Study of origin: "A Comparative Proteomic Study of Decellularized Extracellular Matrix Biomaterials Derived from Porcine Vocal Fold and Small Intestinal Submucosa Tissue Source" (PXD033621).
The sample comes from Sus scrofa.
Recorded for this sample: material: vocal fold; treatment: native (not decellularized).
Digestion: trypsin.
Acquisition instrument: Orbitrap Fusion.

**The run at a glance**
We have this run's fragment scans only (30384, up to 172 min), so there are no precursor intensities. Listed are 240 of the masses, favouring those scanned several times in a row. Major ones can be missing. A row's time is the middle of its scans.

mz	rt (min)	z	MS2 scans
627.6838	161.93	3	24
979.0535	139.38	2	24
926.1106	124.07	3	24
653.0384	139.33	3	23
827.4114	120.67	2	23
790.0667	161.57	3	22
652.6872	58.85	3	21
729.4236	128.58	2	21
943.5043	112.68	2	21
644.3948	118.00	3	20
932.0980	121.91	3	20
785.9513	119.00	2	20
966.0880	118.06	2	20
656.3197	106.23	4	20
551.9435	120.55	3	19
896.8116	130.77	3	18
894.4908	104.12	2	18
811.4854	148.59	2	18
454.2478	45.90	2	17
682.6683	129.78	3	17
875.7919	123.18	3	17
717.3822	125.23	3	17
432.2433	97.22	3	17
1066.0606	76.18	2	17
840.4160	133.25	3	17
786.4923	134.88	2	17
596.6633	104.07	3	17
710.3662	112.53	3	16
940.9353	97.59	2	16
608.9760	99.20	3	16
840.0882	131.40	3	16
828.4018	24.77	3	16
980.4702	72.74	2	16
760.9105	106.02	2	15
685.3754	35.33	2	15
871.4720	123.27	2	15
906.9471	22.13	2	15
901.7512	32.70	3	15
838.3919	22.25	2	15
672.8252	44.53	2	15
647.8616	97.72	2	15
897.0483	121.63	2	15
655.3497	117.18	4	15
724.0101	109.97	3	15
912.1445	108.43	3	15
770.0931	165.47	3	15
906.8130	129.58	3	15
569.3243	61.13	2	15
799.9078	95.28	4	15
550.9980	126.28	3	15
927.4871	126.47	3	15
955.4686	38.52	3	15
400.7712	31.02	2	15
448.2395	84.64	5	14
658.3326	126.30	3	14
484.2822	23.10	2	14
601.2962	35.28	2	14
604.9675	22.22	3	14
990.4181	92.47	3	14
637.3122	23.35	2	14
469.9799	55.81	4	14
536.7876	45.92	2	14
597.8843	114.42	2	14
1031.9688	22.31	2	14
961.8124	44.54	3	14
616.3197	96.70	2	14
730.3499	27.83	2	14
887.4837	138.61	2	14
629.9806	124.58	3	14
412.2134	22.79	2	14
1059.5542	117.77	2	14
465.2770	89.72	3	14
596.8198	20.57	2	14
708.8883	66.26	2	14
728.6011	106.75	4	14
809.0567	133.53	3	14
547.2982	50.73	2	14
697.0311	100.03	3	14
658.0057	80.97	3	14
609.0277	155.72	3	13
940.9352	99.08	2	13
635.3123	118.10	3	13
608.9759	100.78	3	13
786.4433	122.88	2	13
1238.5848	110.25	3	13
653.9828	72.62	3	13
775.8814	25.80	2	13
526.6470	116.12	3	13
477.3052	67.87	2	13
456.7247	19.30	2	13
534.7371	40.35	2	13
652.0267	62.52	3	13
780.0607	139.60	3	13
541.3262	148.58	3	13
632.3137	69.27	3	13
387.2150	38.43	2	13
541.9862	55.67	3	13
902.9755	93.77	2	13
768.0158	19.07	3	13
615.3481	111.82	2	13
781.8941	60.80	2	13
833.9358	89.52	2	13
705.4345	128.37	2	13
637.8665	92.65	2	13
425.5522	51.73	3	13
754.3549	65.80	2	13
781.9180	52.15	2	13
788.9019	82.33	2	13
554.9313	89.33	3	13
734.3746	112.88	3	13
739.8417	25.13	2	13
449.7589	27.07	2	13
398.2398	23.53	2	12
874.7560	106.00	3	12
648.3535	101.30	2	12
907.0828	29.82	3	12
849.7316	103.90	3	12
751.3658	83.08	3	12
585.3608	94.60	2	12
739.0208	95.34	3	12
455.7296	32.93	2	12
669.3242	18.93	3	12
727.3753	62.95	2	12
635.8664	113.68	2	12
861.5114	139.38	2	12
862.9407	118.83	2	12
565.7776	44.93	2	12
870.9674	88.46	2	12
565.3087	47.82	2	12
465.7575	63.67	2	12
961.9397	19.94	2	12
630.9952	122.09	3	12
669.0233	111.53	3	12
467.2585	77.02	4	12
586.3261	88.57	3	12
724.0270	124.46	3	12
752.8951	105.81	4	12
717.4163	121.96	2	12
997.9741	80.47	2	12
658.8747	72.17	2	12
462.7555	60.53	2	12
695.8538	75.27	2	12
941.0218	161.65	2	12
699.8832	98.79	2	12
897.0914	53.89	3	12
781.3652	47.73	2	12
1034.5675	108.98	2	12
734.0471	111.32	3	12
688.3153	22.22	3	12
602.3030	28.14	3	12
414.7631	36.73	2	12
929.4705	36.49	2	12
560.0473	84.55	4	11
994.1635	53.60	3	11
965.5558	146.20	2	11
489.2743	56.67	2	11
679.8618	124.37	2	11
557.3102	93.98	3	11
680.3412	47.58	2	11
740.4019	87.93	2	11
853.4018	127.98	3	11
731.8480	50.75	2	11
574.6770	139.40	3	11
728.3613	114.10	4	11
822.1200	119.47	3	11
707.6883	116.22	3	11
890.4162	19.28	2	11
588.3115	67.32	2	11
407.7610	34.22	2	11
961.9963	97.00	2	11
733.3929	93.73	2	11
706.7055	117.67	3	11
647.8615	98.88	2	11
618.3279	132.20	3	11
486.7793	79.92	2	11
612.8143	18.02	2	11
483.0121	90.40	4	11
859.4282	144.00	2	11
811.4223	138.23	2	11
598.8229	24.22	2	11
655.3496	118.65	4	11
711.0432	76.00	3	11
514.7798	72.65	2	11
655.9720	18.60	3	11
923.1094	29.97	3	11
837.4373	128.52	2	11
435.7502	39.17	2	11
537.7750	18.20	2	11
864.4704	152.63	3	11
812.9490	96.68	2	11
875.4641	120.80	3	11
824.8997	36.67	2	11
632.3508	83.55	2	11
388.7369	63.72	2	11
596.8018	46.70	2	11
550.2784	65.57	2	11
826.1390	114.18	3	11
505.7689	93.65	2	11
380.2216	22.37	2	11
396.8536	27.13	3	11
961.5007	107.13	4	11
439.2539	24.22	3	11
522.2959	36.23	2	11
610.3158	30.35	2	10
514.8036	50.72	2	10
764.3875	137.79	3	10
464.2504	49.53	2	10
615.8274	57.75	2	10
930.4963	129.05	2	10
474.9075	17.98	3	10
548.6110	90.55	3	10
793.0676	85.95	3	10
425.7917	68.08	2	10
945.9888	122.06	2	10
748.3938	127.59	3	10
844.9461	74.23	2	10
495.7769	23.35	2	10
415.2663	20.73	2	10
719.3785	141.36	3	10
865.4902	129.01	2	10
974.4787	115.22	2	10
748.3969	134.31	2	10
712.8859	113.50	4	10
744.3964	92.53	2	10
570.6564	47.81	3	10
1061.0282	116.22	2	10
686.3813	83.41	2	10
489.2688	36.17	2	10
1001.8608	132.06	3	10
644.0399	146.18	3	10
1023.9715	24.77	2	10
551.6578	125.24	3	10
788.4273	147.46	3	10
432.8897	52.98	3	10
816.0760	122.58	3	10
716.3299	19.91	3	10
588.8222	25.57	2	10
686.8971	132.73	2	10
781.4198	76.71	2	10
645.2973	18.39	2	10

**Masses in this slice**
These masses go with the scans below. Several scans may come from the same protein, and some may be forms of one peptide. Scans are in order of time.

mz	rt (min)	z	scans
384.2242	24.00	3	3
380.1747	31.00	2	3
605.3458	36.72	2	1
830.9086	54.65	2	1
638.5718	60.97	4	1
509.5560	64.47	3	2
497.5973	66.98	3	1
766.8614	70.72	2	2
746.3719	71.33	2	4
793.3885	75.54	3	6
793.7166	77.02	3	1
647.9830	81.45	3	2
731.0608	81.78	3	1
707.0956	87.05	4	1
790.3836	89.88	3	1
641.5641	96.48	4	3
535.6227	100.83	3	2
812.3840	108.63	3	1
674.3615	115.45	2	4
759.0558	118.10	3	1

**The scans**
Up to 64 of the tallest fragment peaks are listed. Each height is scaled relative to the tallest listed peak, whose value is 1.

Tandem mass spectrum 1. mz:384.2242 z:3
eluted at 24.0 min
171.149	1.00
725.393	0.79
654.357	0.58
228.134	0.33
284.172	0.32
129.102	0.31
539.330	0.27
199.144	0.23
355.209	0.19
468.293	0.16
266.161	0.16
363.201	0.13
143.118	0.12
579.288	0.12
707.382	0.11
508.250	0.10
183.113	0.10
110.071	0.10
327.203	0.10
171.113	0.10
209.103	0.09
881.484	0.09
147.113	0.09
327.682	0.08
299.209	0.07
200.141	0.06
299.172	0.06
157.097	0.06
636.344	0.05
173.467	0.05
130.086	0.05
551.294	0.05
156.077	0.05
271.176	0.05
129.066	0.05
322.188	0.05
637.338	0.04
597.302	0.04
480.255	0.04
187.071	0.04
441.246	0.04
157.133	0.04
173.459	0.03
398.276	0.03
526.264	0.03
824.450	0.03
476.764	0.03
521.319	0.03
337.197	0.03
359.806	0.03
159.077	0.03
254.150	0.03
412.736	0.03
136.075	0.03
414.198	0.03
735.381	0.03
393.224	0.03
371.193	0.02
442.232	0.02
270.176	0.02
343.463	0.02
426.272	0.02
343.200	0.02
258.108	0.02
Ion assignments: no ion series assigned
Proposed peptide: unassigned

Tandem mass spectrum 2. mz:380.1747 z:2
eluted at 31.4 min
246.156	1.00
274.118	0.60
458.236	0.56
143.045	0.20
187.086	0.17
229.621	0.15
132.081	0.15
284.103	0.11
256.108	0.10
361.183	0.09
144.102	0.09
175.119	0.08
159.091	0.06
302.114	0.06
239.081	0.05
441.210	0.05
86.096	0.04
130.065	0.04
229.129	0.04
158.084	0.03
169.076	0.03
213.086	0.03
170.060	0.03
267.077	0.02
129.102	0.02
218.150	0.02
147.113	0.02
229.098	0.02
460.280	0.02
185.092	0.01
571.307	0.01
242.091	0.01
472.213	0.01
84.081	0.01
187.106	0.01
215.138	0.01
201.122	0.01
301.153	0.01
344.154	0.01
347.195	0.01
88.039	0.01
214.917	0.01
Ion assignments: no ion series assigned
Proposed peptide: no reliable match

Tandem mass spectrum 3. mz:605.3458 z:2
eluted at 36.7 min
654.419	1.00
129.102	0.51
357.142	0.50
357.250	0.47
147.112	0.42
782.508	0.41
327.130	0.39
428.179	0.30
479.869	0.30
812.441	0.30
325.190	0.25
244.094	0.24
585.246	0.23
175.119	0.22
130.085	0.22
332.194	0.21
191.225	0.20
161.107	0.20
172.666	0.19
Ion assignments: 147.112 is y1 +K | 357.250 is y3 +PL | 654.419 is y6 +PIS | 782.508 is y7 +K | 357.142 is b3 +(ac)-ADQ | 428.179 is b4 +A | 129.102 is y1-H2O | 130.085 is y1-NH3 | 244.094 is internal DQ
Proposed peptide: (ac)-ADQAKPISPLK (99%)
Source protein: Mitochondrial carnitine/acylcarnitine carrier protein (SLC25A20, A0A8D1QS37)

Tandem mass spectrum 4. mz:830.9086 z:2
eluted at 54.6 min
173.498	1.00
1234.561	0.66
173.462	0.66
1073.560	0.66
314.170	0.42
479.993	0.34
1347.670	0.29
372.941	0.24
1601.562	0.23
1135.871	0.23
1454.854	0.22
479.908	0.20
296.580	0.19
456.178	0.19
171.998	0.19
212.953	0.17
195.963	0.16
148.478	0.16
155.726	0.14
Ion assignments: 1073.560 is y10 | 1234.561 is y11 +C(cm) | 1347.670 is y12 +I | 314.170 is b3 +DVV
Proposed peptide: DVVIC(cm)PDASLEDAKK (60%); alternatively none of these (40%)
Source protein: Parkinson disease protein 7 homolog (PARK7, Q0R678), if the peptide is right

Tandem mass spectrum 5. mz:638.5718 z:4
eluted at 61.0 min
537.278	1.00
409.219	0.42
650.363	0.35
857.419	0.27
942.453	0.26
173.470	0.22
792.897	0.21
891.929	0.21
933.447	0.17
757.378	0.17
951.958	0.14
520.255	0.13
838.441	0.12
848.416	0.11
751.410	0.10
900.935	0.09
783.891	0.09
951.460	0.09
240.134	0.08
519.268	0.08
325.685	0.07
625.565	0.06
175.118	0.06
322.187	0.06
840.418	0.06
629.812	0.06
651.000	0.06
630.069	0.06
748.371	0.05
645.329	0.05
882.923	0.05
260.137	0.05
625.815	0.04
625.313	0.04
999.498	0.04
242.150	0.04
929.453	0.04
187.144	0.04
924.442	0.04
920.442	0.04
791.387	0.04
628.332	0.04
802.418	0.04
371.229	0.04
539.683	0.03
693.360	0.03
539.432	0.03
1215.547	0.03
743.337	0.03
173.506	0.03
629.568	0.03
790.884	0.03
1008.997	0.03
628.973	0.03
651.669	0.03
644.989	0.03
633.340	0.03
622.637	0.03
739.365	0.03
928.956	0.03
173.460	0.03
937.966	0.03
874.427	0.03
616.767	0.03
Ion assignments: 175.118 is y1 +R | 322.187 is y2 +F | 409.219 is y3 +S | 537.278 is y4 +Q | 650.363 is y5 +L | 325.685 is y5^2+ | 751.410 is y6 +T | 838.441 is y7 +S | 790.884 is y13^2+ | 371.229 is b3 +EKL | 628.332 is b5 +QE | 757.378 is b6 +E | 792.897 is b13^2+ | 857.419 is b14^2+ +E | 900.935 is b15^2+ +S | 951.460 is b16^2+ +T | 519.268 is y4-H2O | 520.255 is y4-NH3 | 260.137 is y4-H2O^2+ | 633.340 is y5-NH3 | 240.134 is b2-H2O | 739.365 is b6-H2O | 840.418 is b7-H2O | 748.371 is b12-H2O^2+ | 783.891 is b13-H2O^2+ | 848.416 is b14-H2O^2+ | 891.929 is b15-H2O^2+ | 942.453 is b16-H2O^2+ | 242.150 is internal LQ | 791.387 is y13^2+ isotope | 951.958 is b16^2+ isotope
Proposed peptide: EKLQEETLQREEAESTLQSFR (99%)
Source protein: Vimentin (VIM, P02543)

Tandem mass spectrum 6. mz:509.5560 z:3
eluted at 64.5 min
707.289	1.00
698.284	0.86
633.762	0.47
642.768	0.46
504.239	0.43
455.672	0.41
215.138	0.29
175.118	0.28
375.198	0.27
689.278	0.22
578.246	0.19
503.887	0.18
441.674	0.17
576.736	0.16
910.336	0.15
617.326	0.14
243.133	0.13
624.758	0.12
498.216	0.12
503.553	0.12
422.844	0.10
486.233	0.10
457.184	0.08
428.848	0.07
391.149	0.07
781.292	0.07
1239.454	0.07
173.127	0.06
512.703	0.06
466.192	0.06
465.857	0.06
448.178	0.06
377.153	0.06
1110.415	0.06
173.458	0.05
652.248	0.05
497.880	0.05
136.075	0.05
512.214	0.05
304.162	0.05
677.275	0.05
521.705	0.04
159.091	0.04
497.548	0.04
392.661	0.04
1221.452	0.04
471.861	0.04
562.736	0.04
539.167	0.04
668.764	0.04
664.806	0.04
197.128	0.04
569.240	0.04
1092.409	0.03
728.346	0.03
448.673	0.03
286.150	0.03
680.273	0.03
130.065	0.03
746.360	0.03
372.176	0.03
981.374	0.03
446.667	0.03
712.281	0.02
Ion assignments: no ion series assigned
Proposed peptide: no reliable match

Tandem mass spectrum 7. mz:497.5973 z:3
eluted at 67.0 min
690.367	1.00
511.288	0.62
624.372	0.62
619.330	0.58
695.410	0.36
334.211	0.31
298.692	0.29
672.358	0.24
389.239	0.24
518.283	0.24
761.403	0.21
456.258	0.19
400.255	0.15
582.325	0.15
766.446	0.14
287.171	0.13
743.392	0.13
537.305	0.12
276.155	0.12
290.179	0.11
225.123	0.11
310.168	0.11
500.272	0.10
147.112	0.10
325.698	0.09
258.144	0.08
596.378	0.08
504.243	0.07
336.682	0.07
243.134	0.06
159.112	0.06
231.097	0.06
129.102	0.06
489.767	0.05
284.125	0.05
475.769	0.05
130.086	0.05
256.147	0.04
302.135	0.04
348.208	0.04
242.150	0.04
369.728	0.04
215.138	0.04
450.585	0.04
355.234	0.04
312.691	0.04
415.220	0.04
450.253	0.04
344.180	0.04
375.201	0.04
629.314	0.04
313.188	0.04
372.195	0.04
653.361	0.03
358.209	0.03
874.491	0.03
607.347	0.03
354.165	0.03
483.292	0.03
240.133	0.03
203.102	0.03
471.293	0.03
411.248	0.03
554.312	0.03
Ion assignments: no ion series assigned
Proposed peptide: unidentified

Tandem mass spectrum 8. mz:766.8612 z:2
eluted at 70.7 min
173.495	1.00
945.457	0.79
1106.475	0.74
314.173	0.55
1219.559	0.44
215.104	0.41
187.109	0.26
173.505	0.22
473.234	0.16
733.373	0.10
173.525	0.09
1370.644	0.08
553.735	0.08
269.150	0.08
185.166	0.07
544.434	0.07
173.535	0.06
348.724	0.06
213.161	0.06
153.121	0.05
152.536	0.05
Ion assignments: 733.373 is y7 | 945.457 is y9 +PD | 473.234 is y9^2+ | 1106.475 is y10 +C(cm) | 553.735 is y10^2+ | 1219.559 is y11 +I | 215.104 is b2 +DV | 314.173 is b3 +V | 187.109 is a2 | 185.166 is internal VI-CO | 213.161 is internal VI
Proposed peptide: DVVIC(cm)PDASLEDAK (90%)
Source protein: Parkinson disease protein 7 homolog (PARK7, Q0R678)

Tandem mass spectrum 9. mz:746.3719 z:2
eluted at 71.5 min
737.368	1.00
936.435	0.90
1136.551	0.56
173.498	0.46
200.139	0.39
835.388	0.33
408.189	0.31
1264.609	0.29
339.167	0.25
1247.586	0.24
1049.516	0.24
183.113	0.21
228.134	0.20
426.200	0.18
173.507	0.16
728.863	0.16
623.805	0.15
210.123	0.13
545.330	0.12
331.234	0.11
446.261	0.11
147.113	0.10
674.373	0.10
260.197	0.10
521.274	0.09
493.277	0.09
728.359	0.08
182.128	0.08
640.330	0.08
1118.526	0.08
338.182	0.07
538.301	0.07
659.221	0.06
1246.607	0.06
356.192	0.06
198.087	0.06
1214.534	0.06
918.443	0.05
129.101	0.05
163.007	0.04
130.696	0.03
Ion assignments: 147.113 is y1 +K | 260.197 is y2 +L | 331.234 is y3 +A | 446.261 is y4 +D | 545.330 is y5 +V | 674.373 is y6 +E | 835.388 is y7 +C(cm) | 936.435 is y8 +T | 1049.516 is y9 +L | 1136.551 is y10 +S | 1264.609 is y11 +Q | 228.134 is b2 +QV | 356.192 is b3 +Q | 129.101 is y1-H2O | 1246.607 is y11-H2O | 1247.586 is y11-NH3 | 623.805 is y11-H2O^2+ | 210.123 is b2-H2O | 338.182 is b3-H2O | 339.167 is b3-NH3 | 426.200 is b4-NH3 | 538.301 is b5-H2O | 640.330 is b6-NH3 | 1214.534 is b11-H2O | 200.139 is a2 | 737.368 is parent-H2O^2+
Proposed peptide: QVQSLTC(cm)EVDALK (99%)
Source protein: Vimentin (VIM, P02543)

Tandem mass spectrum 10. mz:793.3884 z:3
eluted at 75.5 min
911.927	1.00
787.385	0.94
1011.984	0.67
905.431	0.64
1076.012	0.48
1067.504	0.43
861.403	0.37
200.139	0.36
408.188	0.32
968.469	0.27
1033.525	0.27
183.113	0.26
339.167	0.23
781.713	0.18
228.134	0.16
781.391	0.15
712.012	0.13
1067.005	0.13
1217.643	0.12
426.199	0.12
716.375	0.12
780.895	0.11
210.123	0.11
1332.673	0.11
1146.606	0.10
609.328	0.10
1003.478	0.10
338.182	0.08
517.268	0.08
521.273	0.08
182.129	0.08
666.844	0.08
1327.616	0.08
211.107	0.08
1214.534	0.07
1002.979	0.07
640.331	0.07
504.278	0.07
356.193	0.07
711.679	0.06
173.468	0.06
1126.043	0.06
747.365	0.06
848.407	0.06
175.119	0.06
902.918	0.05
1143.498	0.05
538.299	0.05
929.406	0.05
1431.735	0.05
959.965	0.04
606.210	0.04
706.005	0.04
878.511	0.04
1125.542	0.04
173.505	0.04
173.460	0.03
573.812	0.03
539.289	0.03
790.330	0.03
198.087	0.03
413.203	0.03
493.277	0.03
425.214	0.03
Against scan 9, the neutral mass is about 886.41 Da heavier. Shared peaks include that scan's b2 and b3. Moved by the same mass: that scan's y1 to 1033.525 (y9 here), y2 to 1146.606 (y10 here), y3 to 1217.643 (y11 here), y4 to 1332.673 (y12 here), y5 to 1431.735 (y13 here).
Ion assignments: 175.119 is y1 +R | 504.278 is y4 +SLE | 747.365 is y6 +NE | 848.407 is y7 +T | 905.431 is y8 +G | 1033.525 is y9 +K | 517.268 is y9^2+ | 1146.606 is y10 +L | 573.812 is y10^2+ | 1217.643 is y11 +A | 609.328 is y11^2+ | 1332.673 is y12 +D | 666.844 is y12^2+ | 1431.735 is y13 +V | 716.375 is y13^2+ | 780.895 is y14^2+ +E | 861.403 is y15^2+ +C(cm) | 911.927 is y16^2+ +T | 968.469 is y17^2+ +L | 1011.984 is y18^2+ +S | 1076.012 is y19^2+ +Q | 1125.542 is y20^2+ +V | 228.134 is b2 +QV | 356.193 is b3 +Q | 902.918 is y16-H2O^2+ | 959.965 is y17-NH3^2+ | 1002.979 is y18-H2O^2+ | 1003.478 is y18-NH3^2+ | 1067.005 is y19-H2O^2+ | 1067.504 is y19-NH3^2+ | 210.123 is b2-H2O | 211.107 is b2-NH3 | 338.182 is b3-H2O | 339.167 is b3-NH3 | 425.214 is b4-H2O | 426.199 is b4-NH3 | 538.299 is b5-H2O | 640.331 is b6-NH3 | 929.406 is b8-H2O | 1143.498 is b10-H2O | 1214.534 is b11-H2O | 1327.616 is b12-H2O | 200.139 is a2 | 787.385 is parent-H2O^3+ | 781.391 is y14^2+ isotope | 1126.043 is y20^2+ isotope
Proposed peptide: QVQSLTC(cm)EVDALKGTNESLER (99%)
Source protein: Vimentin (VIM, P02543)

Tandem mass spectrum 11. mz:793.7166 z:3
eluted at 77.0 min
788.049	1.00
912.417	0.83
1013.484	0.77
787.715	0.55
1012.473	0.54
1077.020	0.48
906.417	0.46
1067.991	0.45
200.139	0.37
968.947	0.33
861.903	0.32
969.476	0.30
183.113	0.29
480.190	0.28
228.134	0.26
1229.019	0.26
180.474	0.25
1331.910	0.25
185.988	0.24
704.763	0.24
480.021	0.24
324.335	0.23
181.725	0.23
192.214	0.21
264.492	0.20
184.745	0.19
Against scan 10, the neutral mass is about 0.98 Da heavier. Recurring here: that scan's b2. Moved by the same mass, divided by the ion's charge: scan 10's y8 to 906.417, y15^2+ to 861.903, y16^2+ to 912.417, y17^2+ to 968.947, y18^2+ to 1012.473.
Ion assignments: 906.417 is y8 | 861.903 is y15^2+ | 912.417 is y16^2+ +T | 968.947 is y17^2+ +L | 1012.473 is y18^2+ +S | 228.134 is b2 +QV | 1067.991 is y19-NH3^2+ | 200.139 is a2 | 787.715 is parent-H2O^3+ | 788.049 is parent-NH3^3+
Proposed peptide: QVQSLTC(cm)EVDALKGTN(deam)ESLER (75%); alternatively none of these (25%)
Source protein: Vimentin (VIM, P02543), if the peptide is right

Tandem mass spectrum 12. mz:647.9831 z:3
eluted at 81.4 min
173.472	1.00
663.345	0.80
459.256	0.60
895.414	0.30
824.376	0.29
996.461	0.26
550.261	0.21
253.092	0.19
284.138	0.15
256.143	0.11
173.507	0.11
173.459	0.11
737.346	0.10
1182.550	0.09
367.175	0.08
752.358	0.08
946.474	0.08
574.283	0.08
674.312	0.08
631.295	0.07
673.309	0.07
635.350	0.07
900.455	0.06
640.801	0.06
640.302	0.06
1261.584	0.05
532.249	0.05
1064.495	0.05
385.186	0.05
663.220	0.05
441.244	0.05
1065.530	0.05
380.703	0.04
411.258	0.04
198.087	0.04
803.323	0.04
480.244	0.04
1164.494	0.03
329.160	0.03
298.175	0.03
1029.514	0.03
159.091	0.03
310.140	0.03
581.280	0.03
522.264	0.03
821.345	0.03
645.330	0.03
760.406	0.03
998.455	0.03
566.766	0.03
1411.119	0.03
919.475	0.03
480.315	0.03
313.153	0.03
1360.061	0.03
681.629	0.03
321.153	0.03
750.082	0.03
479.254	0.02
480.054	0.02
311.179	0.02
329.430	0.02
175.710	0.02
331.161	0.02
Ion assignments: 459.256 is y5 | 574.283 is y6 +D | 737.346 is y7 +Y | 824.376 is y8 +S | 895.414 is y9 +A | 996.461 is y10 +T | 1182.550 is y11 +W | 640.302 is y12^2+ +P | 253.092 is b2 +HD | 550.261 is b5 +PSL | 663.345 is b6 +L | 380.703 is b7^2+ +P | 946.474 is b8 +W | 441.244 is y5-H2O | 1261.584 is y12-H2O | 631.295 is y12-H2O^2+ | 532.249 is b5-H2O | 645.330 is b6-H2O | 1029.514 is b9-H2O | 522.264 is a5 | 635.350 is a6 | 256.143 is internal PW-CO | 284.138 is internal PW | 298.175 is internal PSL | 367.175 is internal PWT-H2O | 385.186 is internal PWT | 411.258 is internal PSLL | 159.091 is immonium W | 640.801 is y12^2+ isotope
Proposed peptide: HDPSLLPWTASYDPGSAK (99%)
Source protein: Carbonic anhydrase 3 (CA3, Q5S1S4)

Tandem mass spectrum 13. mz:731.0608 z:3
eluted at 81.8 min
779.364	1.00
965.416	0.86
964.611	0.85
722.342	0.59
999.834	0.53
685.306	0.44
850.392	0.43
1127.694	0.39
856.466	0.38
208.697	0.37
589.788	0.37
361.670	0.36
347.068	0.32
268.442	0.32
Ion assignments: 722.342 is y6 | 361.670 is y6^2+ | 779.364 is y7 +G | 850.392 is y8 +A | 965.416 is y9 +D | 964.611 is b9
Proposed peptide: KIGQPTLLLYVDAGPETM(ox)TK (90%)
Source protein: Adenylate kinase isoenzyme 1 (AK1, P00571)

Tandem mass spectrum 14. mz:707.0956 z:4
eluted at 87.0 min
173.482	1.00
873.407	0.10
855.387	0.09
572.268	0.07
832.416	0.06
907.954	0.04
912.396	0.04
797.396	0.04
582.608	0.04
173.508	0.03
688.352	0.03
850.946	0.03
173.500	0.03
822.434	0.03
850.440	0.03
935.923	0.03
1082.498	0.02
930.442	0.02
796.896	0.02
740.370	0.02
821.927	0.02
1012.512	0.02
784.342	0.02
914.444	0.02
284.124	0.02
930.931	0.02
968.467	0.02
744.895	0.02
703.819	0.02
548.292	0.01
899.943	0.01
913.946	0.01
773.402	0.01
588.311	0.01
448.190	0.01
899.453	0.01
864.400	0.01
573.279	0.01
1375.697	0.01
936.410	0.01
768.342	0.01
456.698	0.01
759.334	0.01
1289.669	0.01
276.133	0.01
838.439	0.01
Ion assignments: 588.311 is y5 | 838.439 is y7 +HI | 1012.512 is y9 +SS | 1375.697 is y12 +SYL | 688.352 is y12^2+ | 744.895 is y13^2+ +L | 773.402 is y14^2+ +G | 821.927 is y15^2+ +P | 548.292 is y15^3+ | 850.440 is y16^2+ +G | 907.954 is y17^2+ +D | 572.268 is b4 | 784.342 is b6 +PD | 912.396 is b7 +Q | 456.698 is b7^2+ | 899.453 is y17-NH3^2+ | 448.190 is b7-NH3^2+ | 822.434 is y15^2+ isotope | 850.946 is y16^2+ isotope
Proposed peptide: NWRDPDQVDGPGLSYLSSHIANVER (99%)
Source protein: Gelsolin (GSN, P20305)

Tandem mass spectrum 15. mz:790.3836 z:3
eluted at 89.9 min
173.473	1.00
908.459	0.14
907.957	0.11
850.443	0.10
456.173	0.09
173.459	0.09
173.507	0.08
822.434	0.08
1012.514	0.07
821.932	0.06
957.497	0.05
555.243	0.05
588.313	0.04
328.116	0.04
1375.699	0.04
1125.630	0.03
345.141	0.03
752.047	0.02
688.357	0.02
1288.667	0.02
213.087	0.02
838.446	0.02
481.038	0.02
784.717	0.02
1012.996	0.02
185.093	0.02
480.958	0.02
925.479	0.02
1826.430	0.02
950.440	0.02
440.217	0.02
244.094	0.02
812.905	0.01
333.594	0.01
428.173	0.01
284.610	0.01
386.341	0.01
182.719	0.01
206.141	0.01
Against scan 14, the neutral mass is about 456.22 Da lighter. The peaks in common include that scan's y5, y7, y9, y12, y12^2+, y15^2+, y16^2+ and y17^2+. Moved by the same mass: scan 14's b6 to 328.116 (b3 here), b7 to 456.173 (b4 here).
Ion assignments: 588.313 is y5 | 838.446 is y7 +HI | 925.479 is y8 +S | 1012.514 is y9 +S | 1288.667 is y11 +YL | 1375.699 is y12 +S | 688.357 is y12^2+ | 821.932 is y15^2+ +PGL | 850.443 is y16^2+ +G | 907.957 is y17^2+ +D | 957.497 is y18^2+ +V | 752.047 is y21^3+ +PDQ | 213.087 is b2 +DP | 328.116 is b3 +D | 456.173 is b4 +Q | 555.243 is b5 +V | 908.459 is y8-NH3 | 1012.996 is y19-NH3^2+ | 185.093 is a2 | 784.717 is parent-NH3^3+ | 440.217 is internal PDQV | 822.434 is y15^2+ isotope
Proposed peptide: DPDQVDGPGLSYLSSHIANVER (99%)
Source protein: Gelsolin (GSN, P20305)

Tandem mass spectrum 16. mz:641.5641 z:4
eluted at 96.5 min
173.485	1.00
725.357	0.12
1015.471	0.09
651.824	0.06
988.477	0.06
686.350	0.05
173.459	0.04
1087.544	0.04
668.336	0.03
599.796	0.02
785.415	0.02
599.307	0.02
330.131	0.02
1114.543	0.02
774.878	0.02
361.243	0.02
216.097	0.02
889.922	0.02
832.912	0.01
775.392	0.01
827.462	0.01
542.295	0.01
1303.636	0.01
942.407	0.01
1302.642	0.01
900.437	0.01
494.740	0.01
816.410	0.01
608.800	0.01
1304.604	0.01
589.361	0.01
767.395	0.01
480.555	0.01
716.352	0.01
Ion assignments: 361.243 is y3 +TLK | 589.361 is y5 +LD | 827.462 is y7 +TH | 988.477 is y8 +C(cm) | 494.740 is y8^2+ | 1087.544 is y9 +V | 1302.642 is y11 +SQ | 651.824 is y11^2+ | 725.357 is y12^2+ +F | 774.878 is y13^2+ +V | 889.922 is y15^2+ +DD | 542.295 is b5 | 599.307 is b6 +G | 686.350 is b7 +S | 785.415 is b8 +V | 900.437 is b9 +D | 1015.471 is b10 +D | 1114.543 is b11 +V | 599.796 is y10-NH3^2+ | 716.352 is y12-H2O^2+ | 668.336 is b7-H2O | 767.395 is b8-H2O | 330.131 is internal VDD | 1303.636 is y11 isotope
Proposed peptide: KVNAEGSVDDVFSQVC(cm)THLDTLK (99%)
Source protein: Adenylate kinase isoenzyme 1 (AK1, P00571)

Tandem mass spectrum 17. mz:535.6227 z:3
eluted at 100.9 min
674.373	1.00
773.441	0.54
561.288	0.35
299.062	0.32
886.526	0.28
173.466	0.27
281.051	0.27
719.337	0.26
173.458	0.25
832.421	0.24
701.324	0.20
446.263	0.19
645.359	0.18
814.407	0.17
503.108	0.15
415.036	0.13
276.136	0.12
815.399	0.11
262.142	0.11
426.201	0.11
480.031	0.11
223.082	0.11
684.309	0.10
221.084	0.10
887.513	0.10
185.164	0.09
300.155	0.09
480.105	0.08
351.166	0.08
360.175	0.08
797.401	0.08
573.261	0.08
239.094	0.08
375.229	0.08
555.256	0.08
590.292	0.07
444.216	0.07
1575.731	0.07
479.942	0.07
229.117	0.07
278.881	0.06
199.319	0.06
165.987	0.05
Ion assignments: 262.142 is y2 +DK | 446.263 is y4 +AL | 561.288 is y5 +D | 674.373 is y6 +L | 773.441 is y7 +V | 886.526 is y8 +L | 719.337 is b6 | 360.175 is b6^2+ | 832.421 is b7 +L | 426.201 is b4-H2O | 701.324 is b6-H2O | 351.166 is b6-H2O^2+ | 814.407 is b7-H2O | 815.399 is b7-NH3 | 229.117 is internal LD | 276.136 is internal FQ | 300.155 is internal LDA
Proposed peptide: EKGEFQLVLDALDK (99%)
Source protein: Carbonic anhydrase 3 (CA3, Q5S1S4)

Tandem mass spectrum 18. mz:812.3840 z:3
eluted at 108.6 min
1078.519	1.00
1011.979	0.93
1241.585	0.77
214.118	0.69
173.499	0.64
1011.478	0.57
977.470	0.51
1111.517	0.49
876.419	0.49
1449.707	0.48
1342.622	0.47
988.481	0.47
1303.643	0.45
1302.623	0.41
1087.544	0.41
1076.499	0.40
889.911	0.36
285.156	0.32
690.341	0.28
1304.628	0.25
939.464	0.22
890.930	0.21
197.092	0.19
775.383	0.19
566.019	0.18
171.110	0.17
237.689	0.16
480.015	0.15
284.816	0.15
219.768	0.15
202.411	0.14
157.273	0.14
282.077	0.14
Against scan 16, this peptide measures about 128.10 Da lighter. The peaks in common include scan 16's y8, y9, y11 and y15^2+.
Ion assignments: 988.481 is y8 | 1087.544 is y9 +V | 1302.623 is y11 +SQ | 1449.707 is y12 +F | 889.911 is y15^2+ +DDV | 939.464 is y16^2+ +V | 1011.478 is y18^2+ +GS | 1111.517 is y20^2+ +AE | 214.118 is b2 +VN | 285.156 is b3 +A | 197.092 is b2-NH3 | 1011.979 is y18^2+ isotope
Proposed peptide: VNAEGSVDDVFSQVC(cm)THLDTLK (90%)
Source protein: Adenylate kinase isoenzyme 1 (AK1, P00571)

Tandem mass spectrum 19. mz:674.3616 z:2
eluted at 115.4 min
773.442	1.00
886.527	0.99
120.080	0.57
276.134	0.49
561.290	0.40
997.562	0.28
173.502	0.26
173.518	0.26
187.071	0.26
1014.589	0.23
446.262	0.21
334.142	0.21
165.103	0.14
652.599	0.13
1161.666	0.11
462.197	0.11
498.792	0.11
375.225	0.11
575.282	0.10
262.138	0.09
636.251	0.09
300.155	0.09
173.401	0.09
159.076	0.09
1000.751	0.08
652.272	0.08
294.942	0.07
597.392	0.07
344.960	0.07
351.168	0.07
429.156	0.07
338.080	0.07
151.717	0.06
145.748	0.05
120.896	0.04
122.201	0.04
Compared with scan 17, this peptide measures about 257.14 Da lighter. Recurring here: that scan's y2, y4, y5, y7 and y8. Shifted by that mass: scan 17's b6 to 462.197 (b4 here), b7 to 575.282 (b5 here).
Ion assignments: 262.138 is y2 +DK | 375.225 is y3 +L | 446.262 is y4 +A | 561.290 is y5 +D | 773.442 is y7 +VL | 886.527 is y8 +L | 1014.589 is y9 +Q | 1161.666 is y10 +F | 187.071 is b2 +GE | 334.142 is b3 +F | 462.197 is b4 +Q | 575.282 is b5 +L | 997.562 is y9-NH3 | 498.792 is y9-H2O^2+ | 159.076 is a2 | 276.134 is internal FQ | 300.155 is internal LDA | 120.080 is immonium F
Proposed peptide: GEFQLVLDALDK (99%)
Source protein: Carbonic anhydrase 3 (CA3, Q5S1S4)

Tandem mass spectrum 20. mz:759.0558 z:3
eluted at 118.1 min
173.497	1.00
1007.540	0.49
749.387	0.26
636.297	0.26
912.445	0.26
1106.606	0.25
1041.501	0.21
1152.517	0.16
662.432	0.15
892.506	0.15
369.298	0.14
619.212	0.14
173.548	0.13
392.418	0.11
Ion assignments: 636.297 is y5 | 749.387 is y6 +L | 912.445 is y7 +Y | 1041.501 is y8 +E | 892.506 is b9 | 1007.540 is b10 +D | 1106.606 is b11 +V | 1152.517 is y9-NH3 | 662.432 is b7-H2O
Proposed peptide: VPLILGSPDDVQEYLTC(cm)VQK (90%)
Source protein: Fructose-1,6-bisphosphatase isozyme 2 (FBP2, A0A287AY74)

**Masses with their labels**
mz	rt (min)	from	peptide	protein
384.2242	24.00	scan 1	unlabelled	-
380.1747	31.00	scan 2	unlabelled	-
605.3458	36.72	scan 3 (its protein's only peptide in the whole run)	(ac)-ADQAKPISPLK	SLC25A20 (rests on one peptide)
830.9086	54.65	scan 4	DVVIC(cm)PDASLEDAKK (uncertain)	PARK7, if the peptide is right
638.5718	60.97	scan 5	EKLQEETLQREEAESTLQSFR	VIM
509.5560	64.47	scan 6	unlabelled	-
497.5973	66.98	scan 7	unlabelled	-
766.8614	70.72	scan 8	DVVIC(cm)PDASLEDAK	PARK7
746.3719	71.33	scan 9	QVQSLTC(cm)EVDALK	VIM
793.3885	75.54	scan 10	QVQSLTC(cm)EVDALKGTNESLER	VIM
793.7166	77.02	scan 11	QVQSLTC(cm)EVDALKGTN(deam)ESLER (uncertain)	VIM, if the peptide is right
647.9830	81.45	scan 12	HDPSLLPWTASYDPGSAK	CA3
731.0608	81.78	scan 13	KIGQPTLLLYVDAGPETM(ox)TK	AK1
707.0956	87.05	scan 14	NWRDPDQVDGPGLSYLSSHIANVER	GSN
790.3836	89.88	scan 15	DPDQVDGPGLSYLSSHIANVER	GSN
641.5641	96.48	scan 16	KVNAEGSVDDVFSQVC(cm)THLDTLK	AK1
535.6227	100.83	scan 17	EKGEFQLVLDALDK	CA3
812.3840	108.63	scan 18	VNAEGSVDDVFSQVC(cm)THLDTLK	AK1
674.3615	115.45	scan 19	GEFQLVLDALDK	CA3
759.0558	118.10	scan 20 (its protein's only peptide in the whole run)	VPLILGSPDDVQEYLTC(cm)VQK	FBP2 (rests on one peptide)

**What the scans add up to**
- Scans 5, 9 and 10: 3 peptides of Vimentin (VIM, P02543). These scans cover residues 187-207 and 322-342 of its 466 residues. Scan 11 may belong here too.
- Scans 12, 17 and 19: 3 peptides of Carbonic anhydrase 3 (CA3, Q5S1S4). These scans cover residues 40-57 and 152-165 of its 260 residues.
- Scans 13, 16 and 18: 3 peptides of Adenylate kinase isoenzyme 1 (AK1, P00571). These scans cover residues 108-127 and 172-194 of its 194 residues.
- Scans 14 and 15: 2 peptides of Gelsolin (GSN, P20305). These scans cover residues 385-409 of its 772 residues.